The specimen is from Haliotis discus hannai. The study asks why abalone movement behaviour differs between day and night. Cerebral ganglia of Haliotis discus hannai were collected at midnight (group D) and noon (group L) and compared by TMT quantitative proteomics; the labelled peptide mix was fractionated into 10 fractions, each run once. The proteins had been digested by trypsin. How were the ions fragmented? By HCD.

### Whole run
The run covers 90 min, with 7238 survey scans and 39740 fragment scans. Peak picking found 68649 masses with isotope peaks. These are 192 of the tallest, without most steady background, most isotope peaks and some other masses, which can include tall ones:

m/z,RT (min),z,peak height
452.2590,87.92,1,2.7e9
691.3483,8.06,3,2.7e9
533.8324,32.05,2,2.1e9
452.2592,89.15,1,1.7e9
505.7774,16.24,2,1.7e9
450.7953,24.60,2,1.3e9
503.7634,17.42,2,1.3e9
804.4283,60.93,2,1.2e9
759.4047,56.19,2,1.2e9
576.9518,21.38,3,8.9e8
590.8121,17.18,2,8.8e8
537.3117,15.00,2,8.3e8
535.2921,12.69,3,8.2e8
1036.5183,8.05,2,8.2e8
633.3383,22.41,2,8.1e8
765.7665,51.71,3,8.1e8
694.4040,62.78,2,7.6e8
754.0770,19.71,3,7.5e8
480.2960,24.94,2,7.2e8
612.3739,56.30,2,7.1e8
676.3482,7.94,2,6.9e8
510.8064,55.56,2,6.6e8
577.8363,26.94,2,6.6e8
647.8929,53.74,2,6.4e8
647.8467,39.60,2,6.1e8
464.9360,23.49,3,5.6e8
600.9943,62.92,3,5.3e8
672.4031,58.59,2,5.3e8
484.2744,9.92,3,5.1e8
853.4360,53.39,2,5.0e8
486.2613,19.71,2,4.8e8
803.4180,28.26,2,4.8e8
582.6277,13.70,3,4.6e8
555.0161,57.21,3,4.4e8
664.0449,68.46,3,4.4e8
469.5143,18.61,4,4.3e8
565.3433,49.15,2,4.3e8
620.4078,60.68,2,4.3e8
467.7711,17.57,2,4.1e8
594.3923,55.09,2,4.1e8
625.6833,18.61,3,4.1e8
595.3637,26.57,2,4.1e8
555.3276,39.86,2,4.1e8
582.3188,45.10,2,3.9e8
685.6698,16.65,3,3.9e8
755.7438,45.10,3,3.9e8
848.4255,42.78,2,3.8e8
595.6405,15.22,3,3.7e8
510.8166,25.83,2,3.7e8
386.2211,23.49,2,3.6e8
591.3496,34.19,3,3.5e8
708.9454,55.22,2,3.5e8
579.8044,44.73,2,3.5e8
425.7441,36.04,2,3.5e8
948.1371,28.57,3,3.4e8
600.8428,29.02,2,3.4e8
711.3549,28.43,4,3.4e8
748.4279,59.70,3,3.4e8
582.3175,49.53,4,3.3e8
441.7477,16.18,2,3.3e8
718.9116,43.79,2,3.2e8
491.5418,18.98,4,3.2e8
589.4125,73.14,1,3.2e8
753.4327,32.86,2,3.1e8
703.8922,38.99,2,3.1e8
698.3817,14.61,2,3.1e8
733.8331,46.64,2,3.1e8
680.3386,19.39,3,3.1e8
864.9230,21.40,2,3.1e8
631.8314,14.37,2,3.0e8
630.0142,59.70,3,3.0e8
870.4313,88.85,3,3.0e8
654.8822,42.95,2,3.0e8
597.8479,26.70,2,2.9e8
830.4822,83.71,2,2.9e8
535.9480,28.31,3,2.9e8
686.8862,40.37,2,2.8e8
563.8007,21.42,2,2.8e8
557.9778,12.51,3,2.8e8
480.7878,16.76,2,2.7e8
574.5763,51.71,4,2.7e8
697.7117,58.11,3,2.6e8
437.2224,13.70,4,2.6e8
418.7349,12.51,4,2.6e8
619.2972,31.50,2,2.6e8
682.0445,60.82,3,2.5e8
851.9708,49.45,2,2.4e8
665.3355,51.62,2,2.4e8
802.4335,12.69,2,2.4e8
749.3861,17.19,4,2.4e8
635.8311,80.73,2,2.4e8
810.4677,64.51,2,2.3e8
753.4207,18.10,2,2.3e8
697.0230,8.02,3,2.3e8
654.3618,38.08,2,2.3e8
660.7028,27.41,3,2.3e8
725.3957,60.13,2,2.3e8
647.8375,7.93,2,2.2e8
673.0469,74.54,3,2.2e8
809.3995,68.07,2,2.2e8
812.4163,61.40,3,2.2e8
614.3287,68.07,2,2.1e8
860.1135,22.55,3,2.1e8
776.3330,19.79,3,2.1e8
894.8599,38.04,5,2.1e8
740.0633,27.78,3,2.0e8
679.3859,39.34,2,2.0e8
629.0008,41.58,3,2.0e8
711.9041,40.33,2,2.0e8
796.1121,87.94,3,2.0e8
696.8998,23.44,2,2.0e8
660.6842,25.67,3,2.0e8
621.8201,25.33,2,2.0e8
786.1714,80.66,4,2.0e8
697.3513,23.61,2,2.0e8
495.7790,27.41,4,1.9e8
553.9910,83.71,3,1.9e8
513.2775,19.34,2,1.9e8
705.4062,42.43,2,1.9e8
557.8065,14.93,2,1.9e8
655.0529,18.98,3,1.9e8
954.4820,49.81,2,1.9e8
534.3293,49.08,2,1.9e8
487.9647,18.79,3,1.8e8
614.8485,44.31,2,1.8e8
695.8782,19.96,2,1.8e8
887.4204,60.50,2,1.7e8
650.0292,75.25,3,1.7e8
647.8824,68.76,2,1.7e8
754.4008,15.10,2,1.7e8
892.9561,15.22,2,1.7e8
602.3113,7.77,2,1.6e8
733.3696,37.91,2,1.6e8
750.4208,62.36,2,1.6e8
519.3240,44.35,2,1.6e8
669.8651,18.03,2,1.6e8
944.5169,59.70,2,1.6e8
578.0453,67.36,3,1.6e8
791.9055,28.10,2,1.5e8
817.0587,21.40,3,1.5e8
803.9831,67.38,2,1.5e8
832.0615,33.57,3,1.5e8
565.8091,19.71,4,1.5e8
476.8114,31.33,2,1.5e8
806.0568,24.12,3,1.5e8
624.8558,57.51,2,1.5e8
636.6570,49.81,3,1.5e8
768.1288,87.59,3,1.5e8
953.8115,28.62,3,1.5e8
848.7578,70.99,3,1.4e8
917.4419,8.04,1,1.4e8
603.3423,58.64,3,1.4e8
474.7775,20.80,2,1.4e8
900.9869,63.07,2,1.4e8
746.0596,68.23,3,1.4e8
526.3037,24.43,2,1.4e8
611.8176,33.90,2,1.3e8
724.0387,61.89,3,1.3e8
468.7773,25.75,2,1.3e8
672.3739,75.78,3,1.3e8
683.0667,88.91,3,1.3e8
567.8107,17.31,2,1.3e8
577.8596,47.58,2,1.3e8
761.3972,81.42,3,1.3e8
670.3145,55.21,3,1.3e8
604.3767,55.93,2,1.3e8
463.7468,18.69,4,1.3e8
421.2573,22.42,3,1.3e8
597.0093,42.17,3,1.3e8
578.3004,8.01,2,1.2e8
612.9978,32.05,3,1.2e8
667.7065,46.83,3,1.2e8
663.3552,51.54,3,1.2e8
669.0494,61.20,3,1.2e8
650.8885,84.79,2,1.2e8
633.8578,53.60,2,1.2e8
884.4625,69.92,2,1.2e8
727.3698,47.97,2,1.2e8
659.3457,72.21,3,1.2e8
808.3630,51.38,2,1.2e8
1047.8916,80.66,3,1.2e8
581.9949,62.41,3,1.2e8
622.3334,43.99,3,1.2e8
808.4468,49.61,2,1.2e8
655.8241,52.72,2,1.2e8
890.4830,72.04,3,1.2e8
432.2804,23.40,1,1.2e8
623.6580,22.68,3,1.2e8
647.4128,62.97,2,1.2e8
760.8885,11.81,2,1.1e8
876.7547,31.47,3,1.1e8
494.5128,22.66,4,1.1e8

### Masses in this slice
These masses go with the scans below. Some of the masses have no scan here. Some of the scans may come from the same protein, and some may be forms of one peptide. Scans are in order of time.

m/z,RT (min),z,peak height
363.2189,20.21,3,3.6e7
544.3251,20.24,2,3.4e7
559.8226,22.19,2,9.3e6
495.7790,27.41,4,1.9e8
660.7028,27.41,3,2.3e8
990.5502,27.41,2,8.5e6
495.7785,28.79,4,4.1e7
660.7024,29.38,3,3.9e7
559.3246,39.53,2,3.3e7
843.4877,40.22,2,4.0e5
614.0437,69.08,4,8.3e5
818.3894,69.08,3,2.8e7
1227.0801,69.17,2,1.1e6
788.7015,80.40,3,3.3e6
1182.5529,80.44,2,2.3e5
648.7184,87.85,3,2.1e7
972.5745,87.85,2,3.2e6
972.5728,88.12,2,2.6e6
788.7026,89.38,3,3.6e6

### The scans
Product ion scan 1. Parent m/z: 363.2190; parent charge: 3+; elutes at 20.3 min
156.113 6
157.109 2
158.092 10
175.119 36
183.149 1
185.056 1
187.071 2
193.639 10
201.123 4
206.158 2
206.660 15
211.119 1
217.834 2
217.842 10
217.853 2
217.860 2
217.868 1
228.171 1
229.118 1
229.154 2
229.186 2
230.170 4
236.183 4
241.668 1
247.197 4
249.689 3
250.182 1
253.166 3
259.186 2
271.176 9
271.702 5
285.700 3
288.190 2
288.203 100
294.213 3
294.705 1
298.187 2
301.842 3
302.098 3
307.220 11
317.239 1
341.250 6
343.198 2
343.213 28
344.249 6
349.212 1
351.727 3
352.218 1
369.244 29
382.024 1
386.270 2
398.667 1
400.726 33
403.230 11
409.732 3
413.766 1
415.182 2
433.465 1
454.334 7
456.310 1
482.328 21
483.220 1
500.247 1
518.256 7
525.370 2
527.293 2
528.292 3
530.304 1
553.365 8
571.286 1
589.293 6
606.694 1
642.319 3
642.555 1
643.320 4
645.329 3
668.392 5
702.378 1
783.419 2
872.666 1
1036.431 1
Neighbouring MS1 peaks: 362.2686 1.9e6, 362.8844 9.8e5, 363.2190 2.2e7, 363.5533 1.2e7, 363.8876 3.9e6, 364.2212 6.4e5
Ranked matches: {"(+229.16)-RLADDLR": "95%"}
From: Paramyosin (A0A286QYA2, Haliotis discus)
Identified fragments: 175.119 y1 | 288.203 y2 | 403.230 y3 | 518.256 y4 | 589.293 y5 | 702.378 y6 | 386.270 b1 | 193.639 b1 2+ | 250.182 b2 2+ | 285.700 b3 2+ | 343.213 b4 2+ | 400.726 b5 2+ | 157.109 y1-H2O | 158.092 y1-NH3 | 271.176 y2-NH3 | 500.247 y4-H2O | 571.286 y5-H2O | 482.328 b2-NH3 | 241.668 b2-NH3 2+ | 553.365 b3-NH3 | 668.392 b4-NH3 | 783.419 b5-NH3 | 187.071 int(AD) | 201.123 int(DL-CO) | 229.118 int(DL) | 302.098 int(ADD) | 415.182 int(LADD) | 230.170 whole tag

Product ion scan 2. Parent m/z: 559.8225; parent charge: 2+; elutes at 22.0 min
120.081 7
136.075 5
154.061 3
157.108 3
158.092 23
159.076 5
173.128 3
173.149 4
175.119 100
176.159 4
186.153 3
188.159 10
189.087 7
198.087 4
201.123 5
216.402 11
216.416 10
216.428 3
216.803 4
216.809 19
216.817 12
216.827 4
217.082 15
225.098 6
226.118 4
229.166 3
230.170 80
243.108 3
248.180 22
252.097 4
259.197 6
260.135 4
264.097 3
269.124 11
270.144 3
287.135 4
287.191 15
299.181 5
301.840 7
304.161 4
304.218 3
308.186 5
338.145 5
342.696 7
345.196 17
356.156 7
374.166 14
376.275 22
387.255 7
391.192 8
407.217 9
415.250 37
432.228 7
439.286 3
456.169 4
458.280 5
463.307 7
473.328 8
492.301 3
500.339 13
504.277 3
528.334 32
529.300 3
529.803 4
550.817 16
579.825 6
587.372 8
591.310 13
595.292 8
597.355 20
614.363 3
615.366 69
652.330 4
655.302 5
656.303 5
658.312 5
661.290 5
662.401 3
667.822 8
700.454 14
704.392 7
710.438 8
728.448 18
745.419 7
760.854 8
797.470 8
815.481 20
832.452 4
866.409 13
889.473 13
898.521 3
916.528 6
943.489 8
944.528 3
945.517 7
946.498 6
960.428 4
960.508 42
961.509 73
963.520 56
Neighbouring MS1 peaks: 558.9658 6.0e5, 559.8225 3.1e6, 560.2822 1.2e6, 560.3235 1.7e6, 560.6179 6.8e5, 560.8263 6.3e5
Ranked matches: {"(+229.16)-GQLSISER": "99%"}
From: Paramyosin (A0A286QYA2, Haliotis discus)
Identified fragments: 175.119 y1 | 304.161 y2 | 391.192 y3 | 504.277 y4 | 591.310 y5 | 704.392 y6 | 832.452 y7 | 287.191 b1 | 415.250 b2 | 528.334 b3 | 615.366 b4 | 728.448 b5 | 815.481 b6 | 944.528 b7 | 157.108 y1-H2O | 158.092 y1-NH3 | 287.135 y2-NH3 | 374.166 y3-NH3 | 597.355 b4-H2O | 710.438 b5-H2O | 797.470 b6-H2O | 259.197 a1 | 387.255 a2 | 500.339 a3 | 587.372 a4 | 700.454 a5 | 916.528 a7 | 550.817 precursor-H2O 2+ | 230.170 whole tag

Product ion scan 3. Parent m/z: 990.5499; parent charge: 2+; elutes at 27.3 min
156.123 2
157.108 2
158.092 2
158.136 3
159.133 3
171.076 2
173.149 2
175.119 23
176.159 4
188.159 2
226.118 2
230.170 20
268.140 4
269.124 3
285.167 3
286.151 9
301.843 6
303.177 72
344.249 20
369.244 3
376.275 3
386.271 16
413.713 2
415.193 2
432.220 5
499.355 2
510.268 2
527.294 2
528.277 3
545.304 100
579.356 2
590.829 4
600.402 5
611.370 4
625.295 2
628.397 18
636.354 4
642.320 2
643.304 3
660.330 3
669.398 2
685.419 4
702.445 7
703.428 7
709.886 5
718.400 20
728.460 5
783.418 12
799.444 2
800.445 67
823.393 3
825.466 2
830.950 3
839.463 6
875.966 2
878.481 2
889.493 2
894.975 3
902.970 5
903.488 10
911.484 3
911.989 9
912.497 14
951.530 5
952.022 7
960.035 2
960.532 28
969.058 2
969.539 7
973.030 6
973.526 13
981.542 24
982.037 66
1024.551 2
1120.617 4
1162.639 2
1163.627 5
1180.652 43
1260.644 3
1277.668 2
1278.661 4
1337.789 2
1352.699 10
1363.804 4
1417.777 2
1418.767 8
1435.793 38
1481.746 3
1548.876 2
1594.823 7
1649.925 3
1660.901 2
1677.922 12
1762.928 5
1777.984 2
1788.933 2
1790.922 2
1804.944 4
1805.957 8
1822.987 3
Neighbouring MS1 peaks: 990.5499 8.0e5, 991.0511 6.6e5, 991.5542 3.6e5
Ranked matches: {"(+229.16)-RLADDLRGQLSISER + a sodium ion in place of a proton (+21.982 Da) (site open)": "25%", "another sequence or form": "75%"}
From: Paramyosin (A0A286QYA2, Haliotis discus), if the peptide is right
Identified fragments: 175.119 y1 | 590.829 y10 2+ | 1594.823 y14 | 386.271 b1 | 499.355 b2 | 685.419 b4 | 800.445 b5 | 1805.957 b14 | 903.488 b14 2+ | 157.108 y1-H2O | 158.092 y1-NH3 | 1162.639 y10-H2O | 783.418 b5-NH3 | 1788.933 b14-NH3 | 894.975 b14-NH3 2+ | 981.542 precursor-H2O 2+ | 982.037 precursor-NH3 2+ | 230.170 whole tag

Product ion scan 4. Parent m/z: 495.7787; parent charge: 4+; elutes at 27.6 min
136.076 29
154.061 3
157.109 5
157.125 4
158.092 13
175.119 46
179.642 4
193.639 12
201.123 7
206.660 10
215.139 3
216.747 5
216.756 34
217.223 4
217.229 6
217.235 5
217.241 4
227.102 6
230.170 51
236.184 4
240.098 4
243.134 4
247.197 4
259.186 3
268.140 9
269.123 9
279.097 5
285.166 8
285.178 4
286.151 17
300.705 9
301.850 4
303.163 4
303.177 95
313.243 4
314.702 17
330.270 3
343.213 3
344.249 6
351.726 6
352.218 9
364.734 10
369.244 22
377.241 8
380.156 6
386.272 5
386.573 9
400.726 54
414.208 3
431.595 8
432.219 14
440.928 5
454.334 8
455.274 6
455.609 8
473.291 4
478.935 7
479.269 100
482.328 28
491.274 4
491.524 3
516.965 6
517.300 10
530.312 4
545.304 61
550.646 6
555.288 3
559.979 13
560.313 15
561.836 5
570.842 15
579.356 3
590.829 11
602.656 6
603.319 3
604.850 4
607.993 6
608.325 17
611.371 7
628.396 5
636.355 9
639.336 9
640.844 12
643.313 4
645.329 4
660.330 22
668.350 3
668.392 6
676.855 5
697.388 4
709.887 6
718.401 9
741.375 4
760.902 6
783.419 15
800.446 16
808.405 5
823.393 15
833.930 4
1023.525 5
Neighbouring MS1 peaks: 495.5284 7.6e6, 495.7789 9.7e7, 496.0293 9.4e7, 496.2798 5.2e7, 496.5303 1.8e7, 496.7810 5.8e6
Ranked matches: no reliable match

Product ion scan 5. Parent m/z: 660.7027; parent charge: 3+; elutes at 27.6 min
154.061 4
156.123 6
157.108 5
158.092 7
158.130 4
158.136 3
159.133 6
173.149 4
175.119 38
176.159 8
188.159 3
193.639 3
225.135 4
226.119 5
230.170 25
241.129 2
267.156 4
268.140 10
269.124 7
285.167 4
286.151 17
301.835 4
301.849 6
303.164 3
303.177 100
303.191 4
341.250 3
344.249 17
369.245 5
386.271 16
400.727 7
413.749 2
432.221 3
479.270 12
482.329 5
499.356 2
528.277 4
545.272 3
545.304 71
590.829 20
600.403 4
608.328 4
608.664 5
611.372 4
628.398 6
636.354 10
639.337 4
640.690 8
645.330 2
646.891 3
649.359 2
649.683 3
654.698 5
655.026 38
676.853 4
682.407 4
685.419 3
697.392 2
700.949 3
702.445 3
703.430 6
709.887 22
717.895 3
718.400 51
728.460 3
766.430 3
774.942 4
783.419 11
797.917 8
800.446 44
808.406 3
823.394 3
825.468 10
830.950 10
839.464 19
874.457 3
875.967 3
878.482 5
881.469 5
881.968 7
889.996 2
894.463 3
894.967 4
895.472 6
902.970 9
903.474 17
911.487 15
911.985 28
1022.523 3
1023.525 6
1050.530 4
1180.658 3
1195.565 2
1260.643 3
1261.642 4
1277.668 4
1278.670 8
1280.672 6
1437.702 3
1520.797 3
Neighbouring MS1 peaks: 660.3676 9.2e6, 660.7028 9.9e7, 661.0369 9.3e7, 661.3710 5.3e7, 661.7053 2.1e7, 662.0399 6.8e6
Ranked matches: unknown

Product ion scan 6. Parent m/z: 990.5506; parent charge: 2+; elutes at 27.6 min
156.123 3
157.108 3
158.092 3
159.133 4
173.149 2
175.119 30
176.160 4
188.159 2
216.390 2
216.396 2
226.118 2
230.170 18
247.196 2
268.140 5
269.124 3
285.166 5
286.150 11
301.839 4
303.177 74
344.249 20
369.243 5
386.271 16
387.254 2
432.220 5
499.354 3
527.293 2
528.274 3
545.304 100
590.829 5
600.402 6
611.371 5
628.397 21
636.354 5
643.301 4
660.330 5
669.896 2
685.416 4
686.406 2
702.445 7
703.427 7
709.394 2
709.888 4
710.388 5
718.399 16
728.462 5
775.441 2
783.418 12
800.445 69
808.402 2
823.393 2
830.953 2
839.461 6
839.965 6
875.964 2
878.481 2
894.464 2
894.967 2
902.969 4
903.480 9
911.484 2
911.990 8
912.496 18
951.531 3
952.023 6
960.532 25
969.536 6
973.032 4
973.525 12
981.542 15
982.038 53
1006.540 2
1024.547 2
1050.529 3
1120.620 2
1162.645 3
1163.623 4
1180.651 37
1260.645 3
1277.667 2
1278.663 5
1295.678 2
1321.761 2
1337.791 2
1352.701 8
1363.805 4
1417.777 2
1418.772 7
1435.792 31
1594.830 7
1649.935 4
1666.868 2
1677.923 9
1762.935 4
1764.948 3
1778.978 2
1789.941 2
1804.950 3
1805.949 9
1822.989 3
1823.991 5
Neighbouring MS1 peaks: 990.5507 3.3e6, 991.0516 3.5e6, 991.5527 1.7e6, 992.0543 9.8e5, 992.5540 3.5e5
Ranked matches: no confident match

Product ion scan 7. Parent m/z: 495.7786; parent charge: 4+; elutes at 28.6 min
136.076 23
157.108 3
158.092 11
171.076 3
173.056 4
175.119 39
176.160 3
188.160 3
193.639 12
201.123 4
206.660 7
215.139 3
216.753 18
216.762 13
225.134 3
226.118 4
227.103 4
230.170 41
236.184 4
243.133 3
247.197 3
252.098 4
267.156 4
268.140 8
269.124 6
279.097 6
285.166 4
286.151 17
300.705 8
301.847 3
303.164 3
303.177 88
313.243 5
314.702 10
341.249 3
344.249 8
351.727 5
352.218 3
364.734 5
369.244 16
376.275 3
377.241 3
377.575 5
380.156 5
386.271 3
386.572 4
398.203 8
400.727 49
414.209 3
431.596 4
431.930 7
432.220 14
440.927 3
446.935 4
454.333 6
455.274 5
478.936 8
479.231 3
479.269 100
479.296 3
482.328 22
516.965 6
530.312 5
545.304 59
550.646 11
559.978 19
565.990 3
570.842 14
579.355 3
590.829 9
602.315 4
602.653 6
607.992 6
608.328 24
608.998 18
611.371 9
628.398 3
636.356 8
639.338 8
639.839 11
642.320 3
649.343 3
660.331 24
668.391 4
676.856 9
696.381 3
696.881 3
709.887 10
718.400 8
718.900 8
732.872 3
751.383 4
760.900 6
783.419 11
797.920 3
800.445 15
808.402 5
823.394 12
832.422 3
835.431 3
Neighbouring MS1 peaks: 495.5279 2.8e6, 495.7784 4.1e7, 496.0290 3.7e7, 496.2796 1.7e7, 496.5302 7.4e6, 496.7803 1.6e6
Ranked matches: not identified

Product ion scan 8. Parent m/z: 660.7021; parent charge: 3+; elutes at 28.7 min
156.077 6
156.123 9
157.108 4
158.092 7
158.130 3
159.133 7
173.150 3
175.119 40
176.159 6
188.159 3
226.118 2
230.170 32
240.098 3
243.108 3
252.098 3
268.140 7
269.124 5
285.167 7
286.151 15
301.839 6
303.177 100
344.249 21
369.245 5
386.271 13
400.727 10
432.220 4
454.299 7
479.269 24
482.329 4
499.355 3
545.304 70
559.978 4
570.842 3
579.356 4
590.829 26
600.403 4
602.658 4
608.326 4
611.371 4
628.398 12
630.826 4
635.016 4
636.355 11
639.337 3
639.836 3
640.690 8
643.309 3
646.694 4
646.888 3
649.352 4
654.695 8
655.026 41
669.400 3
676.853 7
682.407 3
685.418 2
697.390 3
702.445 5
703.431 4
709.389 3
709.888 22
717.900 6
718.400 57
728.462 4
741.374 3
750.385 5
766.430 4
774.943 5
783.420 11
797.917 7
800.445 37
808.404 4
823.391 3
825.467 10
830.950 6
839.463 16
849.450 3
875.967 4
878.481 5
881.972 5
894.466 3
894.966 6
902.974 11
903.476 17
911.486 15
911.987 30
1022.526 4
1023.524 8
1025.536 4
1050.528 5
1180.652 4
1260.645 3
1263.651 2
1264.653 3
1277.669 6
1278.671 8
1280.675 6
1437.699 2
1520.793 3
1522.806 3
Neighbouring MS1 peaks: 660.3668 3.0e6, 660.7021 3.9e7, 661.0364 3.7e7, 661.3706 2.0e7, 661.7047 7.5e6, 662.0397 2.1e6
Ranked matches: {"(+229.16)-RLADDLRGQLSISER with a sodium ion in place of a proton (+21.982 Da) (unlocalised)": "35%", "another sequence or form": "65%"}
From: Paramyosin (A0A286QYA2, Haliotis discus), if the peptide is right
Identified fragments: 175.119 y1 | 590.829 y10 2+ | 741.374 y13 2+ | 797.917 y14 2+ | 386.271 b1 | 499.355 b2 | 685.418 b4 | 800.445 b5 | 400.727 b5 2+ | 157.108 y1-H2O | 158.092 y1-NH3 | 1050.528 y9-NH3 | 639.337 y11-H2O 2+ | 482.329 b2-NH3 | 783.420 b5-NH3 | 894.966 b14-NH3 2+ | 654.695 precursor-H2O 3+ | 655.026 precursor-NH3 3+ | 230.170 whole tag | 639.836 y11-H2O 2+ isotope

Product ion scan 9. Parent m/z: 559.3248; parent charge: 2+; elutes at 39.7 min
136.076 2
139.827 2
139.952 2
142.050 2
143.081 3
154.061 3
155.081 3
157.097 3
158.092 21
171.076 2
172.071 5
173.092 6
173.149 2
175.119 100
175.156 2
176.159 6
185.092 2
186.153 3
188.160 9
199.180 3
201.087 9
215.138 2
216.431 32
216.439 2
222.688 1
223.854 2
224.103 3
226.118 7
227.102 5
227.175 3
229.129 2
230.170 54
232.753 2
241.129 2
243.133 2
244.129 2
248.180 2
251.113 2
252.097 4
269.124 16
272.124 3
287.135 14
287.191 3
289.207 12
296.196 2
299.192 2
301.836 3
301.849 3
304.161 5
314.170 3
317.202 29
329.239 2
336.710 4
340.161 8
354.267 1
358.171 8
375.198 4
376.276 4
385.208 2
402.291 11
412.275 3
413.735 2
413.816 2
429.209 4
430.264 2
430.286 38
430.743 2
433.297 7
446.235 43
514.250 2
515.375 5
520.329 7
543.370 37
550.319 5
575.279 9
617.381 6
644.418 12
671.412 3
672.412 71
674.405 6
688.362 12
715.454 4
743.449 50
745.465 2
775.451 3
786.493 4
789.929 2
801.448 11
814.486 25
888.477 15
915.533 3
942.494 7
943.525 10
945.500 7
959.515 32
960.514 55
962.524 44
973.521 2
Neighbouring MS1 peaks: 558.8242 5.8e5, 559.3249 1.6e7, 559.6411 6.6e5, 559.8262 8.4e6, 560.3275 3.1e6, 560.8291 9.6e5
Ranked matches: {"(+229.16)-SLLEAAER": "99%"}
From: Paramyosin (A0A286QYA2, Haliotis discus)
Identified fragments: 175.119 y1 | 304.161 y2 | 375.198 y3 | 446.235 y4 | 575.279 y5 | 688.362 y6 | 801.448 y7 | 317.202 b1 | 430.286 b2 | 543.370 b3 | 672.412 b4 | 743.449 b5 | 814.486 b6 | 943.525 b7 | 158.092 y1-NH3 | 287.135 y2-NH3 | 358.171 y3-NH3 | 429.209 y4-NH3 | 412.275 b2-H2O | 289.207 a1 | 402.291 a2 | 515.375 a3 | 644.418 a4 | 715.454 a5 | 786.493 a6 | 915.533 a7 | 550.319 precursor-H2O 2+ | 143.081 int(AA) | 173.092 int(EA-CO) | 199.180 int(LL-CO) | 201.087 int(EA) | 215.138 int(LE-CO) | 227.175 int(LL) | 243.133 int(LE) | 272.124 int(EAA) | 314.170 int(LEA) | 385.208 int(LEAA) | 230.170 whole tag

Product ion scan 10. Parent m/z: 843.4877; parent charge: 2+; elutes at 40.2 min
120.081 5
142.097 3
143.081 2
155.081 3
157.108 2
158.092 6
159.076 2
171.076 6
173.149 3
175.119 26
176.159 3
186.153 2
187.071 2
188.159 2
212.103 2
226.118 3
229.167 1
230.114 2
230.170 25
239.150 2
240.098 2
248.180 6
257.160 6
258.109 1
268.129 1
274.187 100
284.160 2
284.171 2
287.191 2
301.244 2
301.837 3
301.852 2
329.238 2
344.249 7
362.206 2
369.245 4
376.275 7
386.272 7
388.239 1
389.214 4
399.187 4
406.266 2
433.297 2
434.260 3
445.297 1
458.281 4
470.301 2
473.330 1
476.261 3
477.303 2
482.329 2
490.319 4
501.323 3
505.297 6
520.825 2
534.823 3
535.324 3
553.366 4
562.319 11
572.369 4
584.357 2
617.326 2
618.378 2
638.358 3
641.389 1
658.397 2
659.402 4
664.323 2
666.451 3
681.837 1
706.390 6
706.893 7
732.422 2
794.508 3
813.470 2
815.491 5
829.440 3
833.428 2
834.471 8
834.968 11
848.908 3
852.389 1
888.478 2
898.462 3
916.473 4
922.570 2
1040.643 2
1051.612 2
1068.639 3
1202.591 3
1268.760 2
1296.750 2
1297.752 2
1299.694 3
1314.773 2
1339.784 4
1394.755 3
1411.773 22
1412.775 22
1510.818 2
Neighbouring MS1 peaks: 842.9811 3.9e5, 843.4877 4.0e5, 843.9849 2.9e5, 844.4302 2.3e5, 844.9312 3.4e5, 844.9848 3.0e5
Ranked matches: {"(+229.16)-RIALQQEVEDVR as its M+1 isotope": "90%"}
From: Paramyosin (A0A286QYA2, Haliotis discus)
Identified fragments: 175.119 y1 | 274.187 y2 | 389.214 y3 | 617.326 y5 | 1299.694 y11 | 386.272 b1 | 470.301 b6 2+ | 1068.639 b7 | 534.823 b7 2+ | 584.357 b8 2+ | 1296.750 b9 | 1411.773 b10 | 706.390 b10 2+ | 157.108 y1-H2O | 158.092 y1-NH3 | 257.160 y2-NH3 | 482.329 b2-NH3 | 553.366 b3-NH3 | 666.451 b4-NH3 | 794.508 b5-NH3 | 922.570 b6-NH3 | 1051.612 b7-NH3 | 1394.755 b10-NH3 | 1040.643 a7 | 1268.760 a9 | 834.471 precursor-NH3 2+ | 230.114 int(QE-CO) | 240.098 int(QE-H2O) | 258.109 int(QE) | 230.170 whole tag | 535.324 b7 2+ isotope | 706.893 b10 2+ isotope | 834.968 precursor-NH3 2+ isotope | 1297.752 b9 isotope | 1412.775 b10 isotope

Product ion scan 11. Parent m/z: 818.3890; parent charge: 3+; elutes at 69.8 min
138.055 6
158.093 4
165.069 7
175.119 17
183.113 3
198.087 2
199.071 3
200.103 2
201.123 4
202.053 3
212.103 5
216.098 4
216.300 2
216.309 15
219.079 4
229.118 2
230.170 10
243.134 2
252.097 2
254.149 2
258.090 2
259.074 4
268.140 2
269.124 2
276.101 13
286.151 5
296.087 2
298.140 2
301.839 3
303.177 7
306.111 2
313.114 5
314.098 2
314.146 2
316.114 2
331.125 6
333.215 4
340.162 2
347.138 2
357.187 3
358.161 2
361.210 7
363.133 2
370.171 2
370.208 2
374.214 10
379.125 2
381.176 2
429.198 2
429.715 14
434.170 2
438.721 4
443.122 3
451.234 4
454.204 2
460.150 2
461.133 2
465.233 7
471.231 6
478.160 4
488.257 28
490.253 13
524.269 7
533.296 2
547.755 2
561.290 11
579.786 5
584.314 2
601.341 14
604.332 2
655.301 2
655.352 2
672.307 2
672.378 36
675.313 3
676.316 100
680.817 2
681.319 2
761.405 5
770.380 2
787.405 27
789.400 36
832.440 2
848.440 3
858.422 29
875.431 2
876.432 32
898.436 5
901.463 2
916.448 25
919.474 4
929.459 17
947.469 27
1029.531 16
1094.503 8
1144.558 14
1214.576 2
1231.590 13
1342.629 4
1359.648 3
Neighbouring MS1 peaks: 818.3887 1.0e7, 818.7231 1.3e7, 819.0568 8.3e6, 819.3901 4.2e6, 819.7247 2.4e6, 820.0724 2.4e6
Ranked matches: {"(+229.16)-MEADISAM(+15.99)QSDLEDAINAQR": "99%"}
From: Paramyosin (A0A286QYA2, Haliotis discus)
Identified fragments: 175.119 y1 | 303.177 y2 | 374.214 y3 | 488.257 y4 | 601.341 y5 | 672.378 y6 | 787.405 y7 | 916.448 y8 | 1029.531 y9 | 1144.558 y10 | 1231.590 y11 | 1359.648 y12 | 655.301 y18 3+ | 361.210 b1 | 490.253 b2 | 561.290 b3 | 676.316 b4 | 789.400 b5 | 876.432 b6 | 947.469 b7 | 1094.503 b8 | 158.093 y1-NH3 | 286.151 y2-NH3 | 357.187 y3-NH3 | 471.231 y4-NH3 | 584.314 y5-NH3 | 655.352 y6-NH3 | 770.380 y7-NH3 | 898.436 y8-H2O | 1342.629 y12-NH3 | 858.422 b6-H2O | 929.459 b7-H2O | 333.215 a1 | 533.296 a3 | 761.405 a5 | 848.440 a6 | 919.474 a7 | 183.113 int(IS-H2O) | 198.087 int(QS-H2O) | 200.103 int(AQ) | 201.123 int(IS) | 216.098 int(QS) | 219.079 int(AM(+15.99)) | 229.118 int(DI) | 243.134 int(LE) | 276.101 int(M(+15.99)Q) | 306.111 int(SAM(+15.99)) | 313.114 int(QSD-H2O) | 314.146 int(NAQ) | 316.114 int(EAD) | 331.125 int(QSD) | 347.138 int(AM(+15.99)Q) | 358.161 int(DLE) | 363.133 int(M(+15.99)QS) | 370.208 int(AINA) | 429.198 int(EADI) | 434.170 int(SAM(+15.99)Q) | 478.160 int(M(+15.99)QSD) | 230.170 whole tag

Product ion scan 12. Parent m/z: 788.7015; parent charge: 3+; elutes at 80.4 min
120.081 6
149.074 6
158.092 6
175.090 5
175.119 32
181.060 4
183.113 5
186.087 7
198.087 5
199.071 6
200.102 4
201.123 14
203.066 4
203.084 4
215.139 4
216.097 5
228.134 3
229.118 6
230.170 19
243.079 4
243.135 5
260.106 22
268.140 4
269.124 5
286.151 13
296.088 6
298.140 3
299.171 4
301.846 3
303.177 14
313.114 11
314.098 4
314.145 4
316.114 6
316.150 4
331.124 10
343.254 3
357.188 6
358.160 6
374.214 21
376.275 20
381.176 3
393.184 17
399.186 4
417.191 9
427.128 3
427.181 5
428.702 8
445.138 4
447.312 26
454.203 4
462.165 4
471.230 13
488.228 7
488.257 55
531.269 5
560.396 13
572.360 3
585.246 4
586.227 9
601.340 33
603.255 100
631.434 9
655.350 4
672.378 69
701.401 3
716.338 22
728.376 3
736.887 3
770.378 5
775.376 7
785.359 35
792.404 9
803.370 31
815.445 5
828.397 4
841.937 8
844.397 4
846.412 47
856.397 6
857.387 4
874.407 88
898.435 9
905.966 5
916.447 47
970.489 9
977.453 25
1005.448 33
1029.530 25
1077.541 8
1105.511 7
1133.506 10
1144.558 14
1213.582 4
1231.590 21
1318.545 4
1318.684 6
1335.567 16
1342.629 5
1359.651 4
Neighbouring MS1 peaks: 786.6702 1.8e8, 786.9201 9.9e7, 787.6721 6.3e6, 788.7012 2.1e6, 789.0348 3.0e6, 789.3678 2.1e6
Relative to scan 11, the neutral mass is about 89.06 Da lighter. Shared peaks include that scan's y4, y5, y6, y8, y9, y10, y11 and y12. Moved by the same mass: that scan's b8 to 1005.448 (b9 here).
Ranked matches: {"RMEADISAMQSDLEDAINAQR": "99%"}
From: Paramyosin (A0A286QYA2, Haliotis discus)
Identified fragments: 175.119 y1 | 303.177 y2 | 374.214 y3 | 488.257 y4 | 601.340 y5 | 672.378 y6 | 916.447 y8 | 1029.530 y9 | 1144.558 y10 | 1231.590 y11 | 1359.651 y12 | 417.191 b3 | 488.228 b4 | 603.255 b5 | 716.338 b6 | 803.370 b7 | 874.407 b8 | 1005.448 b9 | 1133.506 b10 | 1335.567 b12 | 158.092 y1-NH3 | 286.151 y2-NH3 | 357.188 y3-NH3 | 471.230 y4-NH3 | 655.350 y6-NH3 | 770.378 y7-NH3 | 898.435 y8-H2O | 1213.582 y11-H2O | 1342.629 y12-NH3 | 585.246 b5-H2O | 586.227 b5-NH3 | 785.359 b7-H2O | 393.184 b7-H2O 2+ | 856.397 b8-H2O | 857.387 b8-NH3 | 428.702 b8-H2O 2+ | 1318.545 b12-NH3 | 775.376 a7 | 846.412 a8 | 977.453 a9 | 1105.511 a10 | 175.090 int(AM-CO) | 183.113 int(IS-H2O) | 186.087 int(NA) | 198.087 int(QS-H2O) | 200.102 int(AQ) | 201.123 int(IS) | 203.066 int(SD) | 203.084 int(AM) | 215.139 int(LE-CO) | 216.097 int(QS) | 228.134 int(IN) | 229.118 int(DI) | 243.135 int(LE) | 260.106 int(MQ) | 298.140 int(DIS-H2O) | 299.171 int(AIN) | 313.114 int(QSD-H2O) | 314.145 int(NAQ) | 316.114 int(EAD) | 316.150 int(DIS) | 331.124 int(QSD) | 358.160 int(DLE) | 462.165 int(MQSD)

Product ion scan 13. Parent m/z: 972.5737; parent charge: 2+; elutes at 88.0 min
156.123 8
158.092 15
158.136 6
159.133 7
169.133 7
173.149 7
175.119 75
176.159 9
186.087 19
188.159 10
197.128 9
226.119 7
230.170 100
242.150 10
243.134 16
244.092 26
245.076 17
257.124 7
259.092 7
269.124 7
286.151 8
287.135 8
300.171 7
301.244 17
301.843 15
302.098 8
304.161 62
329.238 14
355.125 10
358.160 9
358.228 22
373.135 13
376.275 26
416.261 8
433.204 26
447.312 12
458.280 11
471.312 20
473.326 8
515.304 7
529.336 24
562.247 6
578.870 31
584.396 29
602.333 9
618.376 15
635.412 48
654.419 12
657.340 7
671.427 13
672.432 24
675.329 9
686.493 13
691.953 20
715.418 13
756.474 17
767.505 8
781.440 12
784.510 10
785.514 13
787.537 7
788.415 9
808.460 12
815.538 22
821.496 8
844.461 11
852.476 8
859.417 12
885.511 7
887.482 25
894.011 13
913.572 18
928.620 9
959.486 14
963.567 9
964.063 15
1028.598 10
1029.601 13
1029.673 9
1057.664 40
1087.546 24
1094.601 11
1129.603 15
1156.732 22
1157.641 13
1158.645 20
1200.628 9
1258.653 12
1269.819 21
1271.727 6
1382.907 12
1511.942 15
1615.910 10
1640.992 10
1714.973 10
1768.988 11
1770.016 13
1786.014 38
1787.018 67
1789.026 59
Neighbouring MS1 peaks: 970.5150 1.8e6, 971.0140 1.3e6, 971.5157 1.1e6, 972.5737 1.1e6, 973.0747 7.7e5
Ranked matches: {"(+229.16)-VK(+229.16)ELEVLLEEER": "99%"}
From: Paramyosin (A0A286QYA2, Haliotis discus)
Identified fragments: 175.119 y1 | 304.161 y2 | 433.204 y3 | 562.247 y4 | 675.329 y5 | 788.415 y6 | 887.482 y7 | 1129.603 y9 | 1258.653 y10 | 1615.910 y11 | 808.460 y11 2+ | 329.238 b1 | 686.493 b2 | 815.538 b3 | 928.620 b4 | 1057.664 b5 | 1156.732 b6 | 578.870 b6 2+ | 1269.819 b7 | 635.412 b7 2+ | 1382.907 b8 | 691.953 b8 2+ | 1511.942 b9 | 756.474 b9 2+ | 1640.992 b10 | 1770.016 b11 | 885.511 b11 2+ | 158.092 y1-NH3 | 286.151 y2-H2O | 287.135 y2-NH3 | 301.244 a1 | 787.537 a3 | 1029.673 a5 | 963.567 precursor-H2O 2+ | 964.063 precursor-NH3 2+ | 230.170 whole tag

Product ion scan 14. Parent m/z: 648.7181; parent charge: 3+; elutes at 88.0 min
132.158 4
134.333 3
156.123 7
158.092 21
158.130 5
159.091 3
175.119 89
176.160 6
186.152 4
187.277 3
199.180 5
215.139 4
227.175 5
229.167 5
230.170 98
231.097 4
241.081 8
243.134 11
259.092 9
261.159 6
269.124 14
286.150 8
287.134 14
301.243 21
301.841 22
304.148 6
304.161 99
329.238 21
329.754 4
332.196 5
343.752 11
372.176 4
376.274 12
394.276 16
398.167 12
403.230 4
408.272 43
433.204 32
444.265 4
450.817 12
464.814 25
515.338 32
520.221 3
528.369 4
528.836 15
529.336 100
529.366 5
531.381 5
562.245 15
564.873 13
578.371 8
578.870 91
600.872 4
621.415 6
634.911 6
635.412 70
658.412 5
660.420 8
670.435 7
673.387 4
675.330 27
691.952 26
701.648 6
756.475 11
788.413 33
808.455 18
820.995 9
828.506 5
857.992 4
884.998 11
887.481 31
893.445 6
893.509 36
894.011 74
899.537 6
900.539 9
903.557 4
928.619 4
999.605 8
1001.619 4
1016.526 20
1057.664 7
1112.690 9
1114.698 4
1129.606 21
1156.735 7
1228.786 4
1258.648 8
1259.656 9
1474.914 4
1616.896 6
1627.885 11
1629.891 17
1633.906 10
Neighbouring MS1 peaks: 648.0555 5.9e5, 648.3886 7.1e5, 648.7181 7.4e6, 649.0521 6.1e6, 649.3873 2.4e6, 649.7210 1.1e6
Same neutral mass as scan 13, in a different charge state and at about the same time. The peaks in common include scan 13's y3, y4, y5, y6, y7, y9, y10 and y11 2+.
Ranked matches: {"(+229.16)-VK(+229.16)ELEVLLEEER": "99%"}
From: Paramyosin (A0A286QYA2, Haliotis discus)
Identified fragments: 175.119 y1 | 304.161 y2 | 433.204 y3 | 562.245 y4 | 675.330 y5 | 788.413 y6 | 887.481 y7 | 1016.526 y8 | 1129.606 y9 | 1258.648 y10 | 808.455 y11 2+ | 329.238 b1 | 343.752 b2 2+ | 408.272 b3 2+ | 928.619 b4 | 464.814 b4 2+ | 1057.664 b5 | 529.336 b5 2+ | 1156.735 b6 | 578.870 b6 2+ | 635.412 b7 2+ | 691.952 b8 2+ | 756.475 b9 2+ | 820.995 b10 2+ | 158.092 y1-NH3 | 286.150 y2-H2O | 287.134 y2-NH3 | 301.243 a1 | 199.180 int(LL-CO) | 215.139 int(EL-CO) | 227.175 int(LL) | 231.097 int(EE-CO) | 241.081 int(EE-H2O) | 243.134 int(EL) | 259.092 int(EE) | 372.176 int(ELE) | 230.170 whole tag | 1259.656 y10 isotope

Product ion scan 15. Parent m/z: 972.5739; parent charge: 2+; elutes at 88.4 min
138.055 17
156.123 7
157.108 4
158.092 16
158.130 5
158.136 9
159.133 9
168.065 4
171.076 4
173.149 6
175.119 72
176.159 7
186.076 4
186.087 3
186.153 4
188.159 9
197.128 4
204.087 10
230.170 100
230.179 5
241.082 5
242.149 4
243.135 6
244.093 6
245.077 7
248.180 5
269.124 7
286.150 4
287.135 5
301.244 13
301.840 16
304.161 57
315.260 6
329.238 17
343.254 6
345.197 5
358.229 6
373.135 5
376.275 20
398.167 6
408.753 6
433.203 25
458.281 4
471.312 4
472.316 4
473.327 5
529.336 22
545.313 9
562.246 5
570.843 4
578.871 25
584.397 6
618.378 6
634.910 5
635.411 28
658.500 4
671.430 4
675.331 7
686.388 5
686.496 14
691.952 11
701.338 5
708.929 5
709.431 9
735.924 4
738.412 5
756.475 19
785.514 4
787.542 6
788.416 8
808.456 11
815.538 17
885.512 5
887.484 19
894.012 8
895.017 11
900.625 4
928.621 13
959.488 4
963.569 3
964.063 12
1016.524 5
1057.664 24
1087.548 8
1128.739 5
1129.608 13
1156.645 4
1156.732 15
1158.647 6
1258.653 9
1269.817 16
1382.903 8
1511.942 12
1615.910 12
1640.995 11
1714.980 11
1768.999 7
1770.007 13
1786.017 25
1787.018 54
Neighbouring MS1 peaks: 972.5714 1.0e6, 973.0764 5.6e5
Same precursor as scan 13 and at about the same time. The peaks in common include that scan's y4, y5, y6, y7, y9, y10, y11 and y11 2+.
Ranked matches: {"(+229.16)-VK(+229.16)ELEVLLEEER": "99%"}
From: Paramyosin (A0A286QYA2, Haliotis discus)
Identified fragments: 175.119 y1 | 304.161 y2 | 433.203 y3 | 562.246 y4 | 675.331 y5 | 788.416 y6 | 887.484 y7 | 1016.524 y8 | 1129.608 y9 | 1258.653 y10 | 1615.910 y11 | 808.456 y11 2+ | 329.238 b1 | 686.496 b2 | 815.538 b3 | 928.621 b4 | 1057.664 b5 | 1156.732 b6 | 578.871 b6 2+ | 1269.817 b7 | 635.411 b7 2+ | 1382.903 b8 | 691.952 b8 2+ | 1511.942 b9 | 756.475 b9 2+ | 1640.995 b10 | 885.512 b11 2+ | 157.108 y1-H2O | 158.092 y1-NH3 | 286.150 y2-H2O | 287.135 y2-NH3 | 301.244 a1 | 658.500 a2 | 787.542 a3 | 900.625 a4 | 1128.739 a6 | 963.569 precursor-H2O 2+ | 964.063 precursor-NH3 2+ | 243.135 int(EL) | 230.170 whole tag

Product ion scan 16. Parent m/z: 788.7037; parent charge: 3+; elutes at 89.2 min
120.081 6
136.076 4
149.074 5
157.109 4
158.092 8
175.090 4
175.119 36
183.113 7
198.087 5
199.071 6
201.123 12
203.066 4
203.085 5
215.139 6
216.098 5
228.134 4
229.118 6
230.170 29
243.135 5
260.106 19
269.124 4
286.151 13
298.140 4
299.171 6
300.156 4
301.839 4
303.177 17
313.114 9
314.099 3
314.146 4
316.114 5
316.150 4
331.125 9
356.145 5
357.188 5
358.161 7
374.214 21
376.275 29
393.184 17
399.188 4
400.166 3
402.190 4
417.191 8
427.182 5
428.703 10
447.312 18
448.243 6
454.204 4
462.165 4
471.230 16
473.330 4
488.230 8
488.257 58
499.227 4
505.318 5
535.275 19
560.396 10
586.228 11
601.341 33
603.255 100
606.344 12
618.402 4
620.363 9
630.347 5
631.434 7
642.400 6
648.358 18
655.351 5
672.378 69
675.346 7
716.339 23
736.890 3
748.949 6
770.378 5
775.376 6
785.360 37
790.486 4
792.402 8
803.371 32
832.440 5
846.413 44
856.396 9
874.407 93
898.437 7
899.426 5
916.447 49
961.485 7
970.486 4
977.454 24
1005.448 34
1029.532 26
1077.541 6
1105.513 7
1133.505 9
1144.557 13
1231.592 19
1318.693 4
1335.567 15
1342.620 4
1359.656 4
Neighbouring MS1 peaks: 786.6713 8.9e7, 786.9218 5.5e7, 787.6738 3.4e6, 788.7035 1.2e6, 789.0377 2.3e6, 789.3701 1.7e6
The same precursor as scan 12, but 9 min later. Shared peaks include scan 12's y4, y5, y6, y8, y9, y10, y11 and y12.
Ranked matches: {"RMEADISAMQSDLEDAINAQR": "99%"}
From: Paramyosin (A0A286QYA2, Haliotis discus)
Identified fragments: 175.119 y1 | 303.177 y2 | 374.214 y3 | 488.257 y4 | 601.341 y5 | 672.378 y6 | 916.447 y8 | 1029.532 y9 | 1144.557 y10 | 1231.592 y11 | 1359.656 y12 | 417.191 b3 | 488.230 b4 | 603.255 b5 | 716.339 b6 | 803.371 b7 | 402.190 b7 2+ | 874.407 b8 | 1005.448 b9 | 1133.505 b10 | 1335.567 b12 | 157.109 y1-H2O | 158.092 y1-NH3 | 286.151 y2-NH3 | 357.188 y3-NH3 | 471.230 y4-NH3 | 655.351 y6-NH3 | 770.378 y7-NH3 | 898.437 y8-H2O | 899.426 y8-NH3 | 1342.620 y12-NH3 | 400.166 b3-NH3 | 586.228 b5-NH3 | 785.360 b7-H2O | 393.184 b7-H2O 2+ | 856.396 b8-H2O | 428.703 b8-H2O 2+ | 775.376 a7 | 846.413 a8 | 977.454 a9 | 1105.513 a10 | 175.090 int(AM-CO) | 183.113 int(IS-H2O) | 198.087 int(QS-H2O) | 201.123 int(IS) | 203.066 int(SD) | 203.085 int(AM) | 215.139 int(LE-CO) | 216.098 int(QS) | 228.134 int(IN) | 229.118 int(DI) | 243.135 int(LE) | 260.106 int(MQ) | 298.140 int(DIS-H2O) | 299.171 int(AIN) | 300.156 int(ADI) | 313.114 int(QSD-H2O) | 314.146 int(NAQ) | 316.114 int(EAD) | 316.150 int(DIS) | 331.125 int(QSD) | 358.161 int(DLE) | 462.165 int(MQSD)

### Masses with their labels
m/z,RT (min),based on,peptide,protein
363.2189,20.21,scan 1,(+229.16)-RLADDLR,Paramyosin (A0A286QYA2)
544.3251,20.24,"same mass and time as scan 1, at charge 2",(+229.16)-RLADDLR,Paramyosin (A0A286QYA2)
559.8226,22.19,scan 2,(+229.16)-GQLSISER,Paramyosin (A0A286QYA2)
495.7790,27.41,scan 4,no label,-
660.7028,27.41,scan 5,no label,-
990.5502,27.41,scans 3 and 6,(+229.16)-RLADDLRGQLSISER with a sodium ion in place of a proton (+21.982 Da) (unlocalised) (only a guess),"Paramyosin (A0A286QYA2), if the peptide is right"
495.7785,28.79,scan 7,no label,-
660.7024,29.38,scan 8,"(+229.16)-RLADDLRGQLSISER and a sodium ion in place of a proton (+21.982 Da), position not fixed by the fragments (only a guess)","Paramyosin (A0A286QYA2), if the peptide is right"
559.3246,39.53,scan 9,(+229.16)-SLLEAAER,Paramyosin (A0A286QYA2)
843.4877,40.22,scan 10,(+229.16)-RIALQQEVEDVR as its M+1 isotope,Paramyosin (A0A286QYA2)
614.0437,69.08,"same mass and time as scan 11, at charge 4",(+229.16)-MEADISAM(+15.99)QSDLEDAINAQR,Paramyosin (A0A286QYA2)
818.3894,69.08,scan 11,(+229.16)-MEADISAM(+15.99)QSDLEDAINAQR,Paramyosin (A0A286QYA2)
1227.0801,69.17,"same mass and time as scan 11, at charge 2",(+229.16)-MEADISAM(+15.99)QSDLEDAINAQR,Paramyosin (A0A286QYA2)
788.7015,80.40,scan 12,RMEADISAMQSDLEDAINAQR,Paramyosin (A0A286QYA2)
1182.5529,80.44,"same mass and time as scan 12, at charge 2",RMEADISAMQSDLEDAINAQR,Paramyosin (A0A286QYA2)
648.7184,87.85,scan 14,(+229.16)-VK(+229.16)ELEVLLEEER,Paramyosin (A0A286QYA2)
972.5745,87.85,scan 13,(+229.16)-VK(+229.16)ELEVLLEEER,Paramyosin (A0A286QYA2)
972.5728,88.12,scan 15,(+229.16)-VK(+229.16)ELEVLLEEER,Paramyosin (A0A286QYA2)
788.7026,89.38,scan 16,RMEADISAMQSDLEDAINAQR,Paramyosin (A0A286QYA2)

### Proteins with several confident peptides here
- Scans 1, 2, 9, 10, 11, 12, 13, 14, 15 and 16: 7 peptides of Paramyosin (A0A286QYA2, Haliotis discus). These scans cover residues 573-599, 601-620 and 652-672 of its 860 residues. Scans 3 and 8 may belong here too.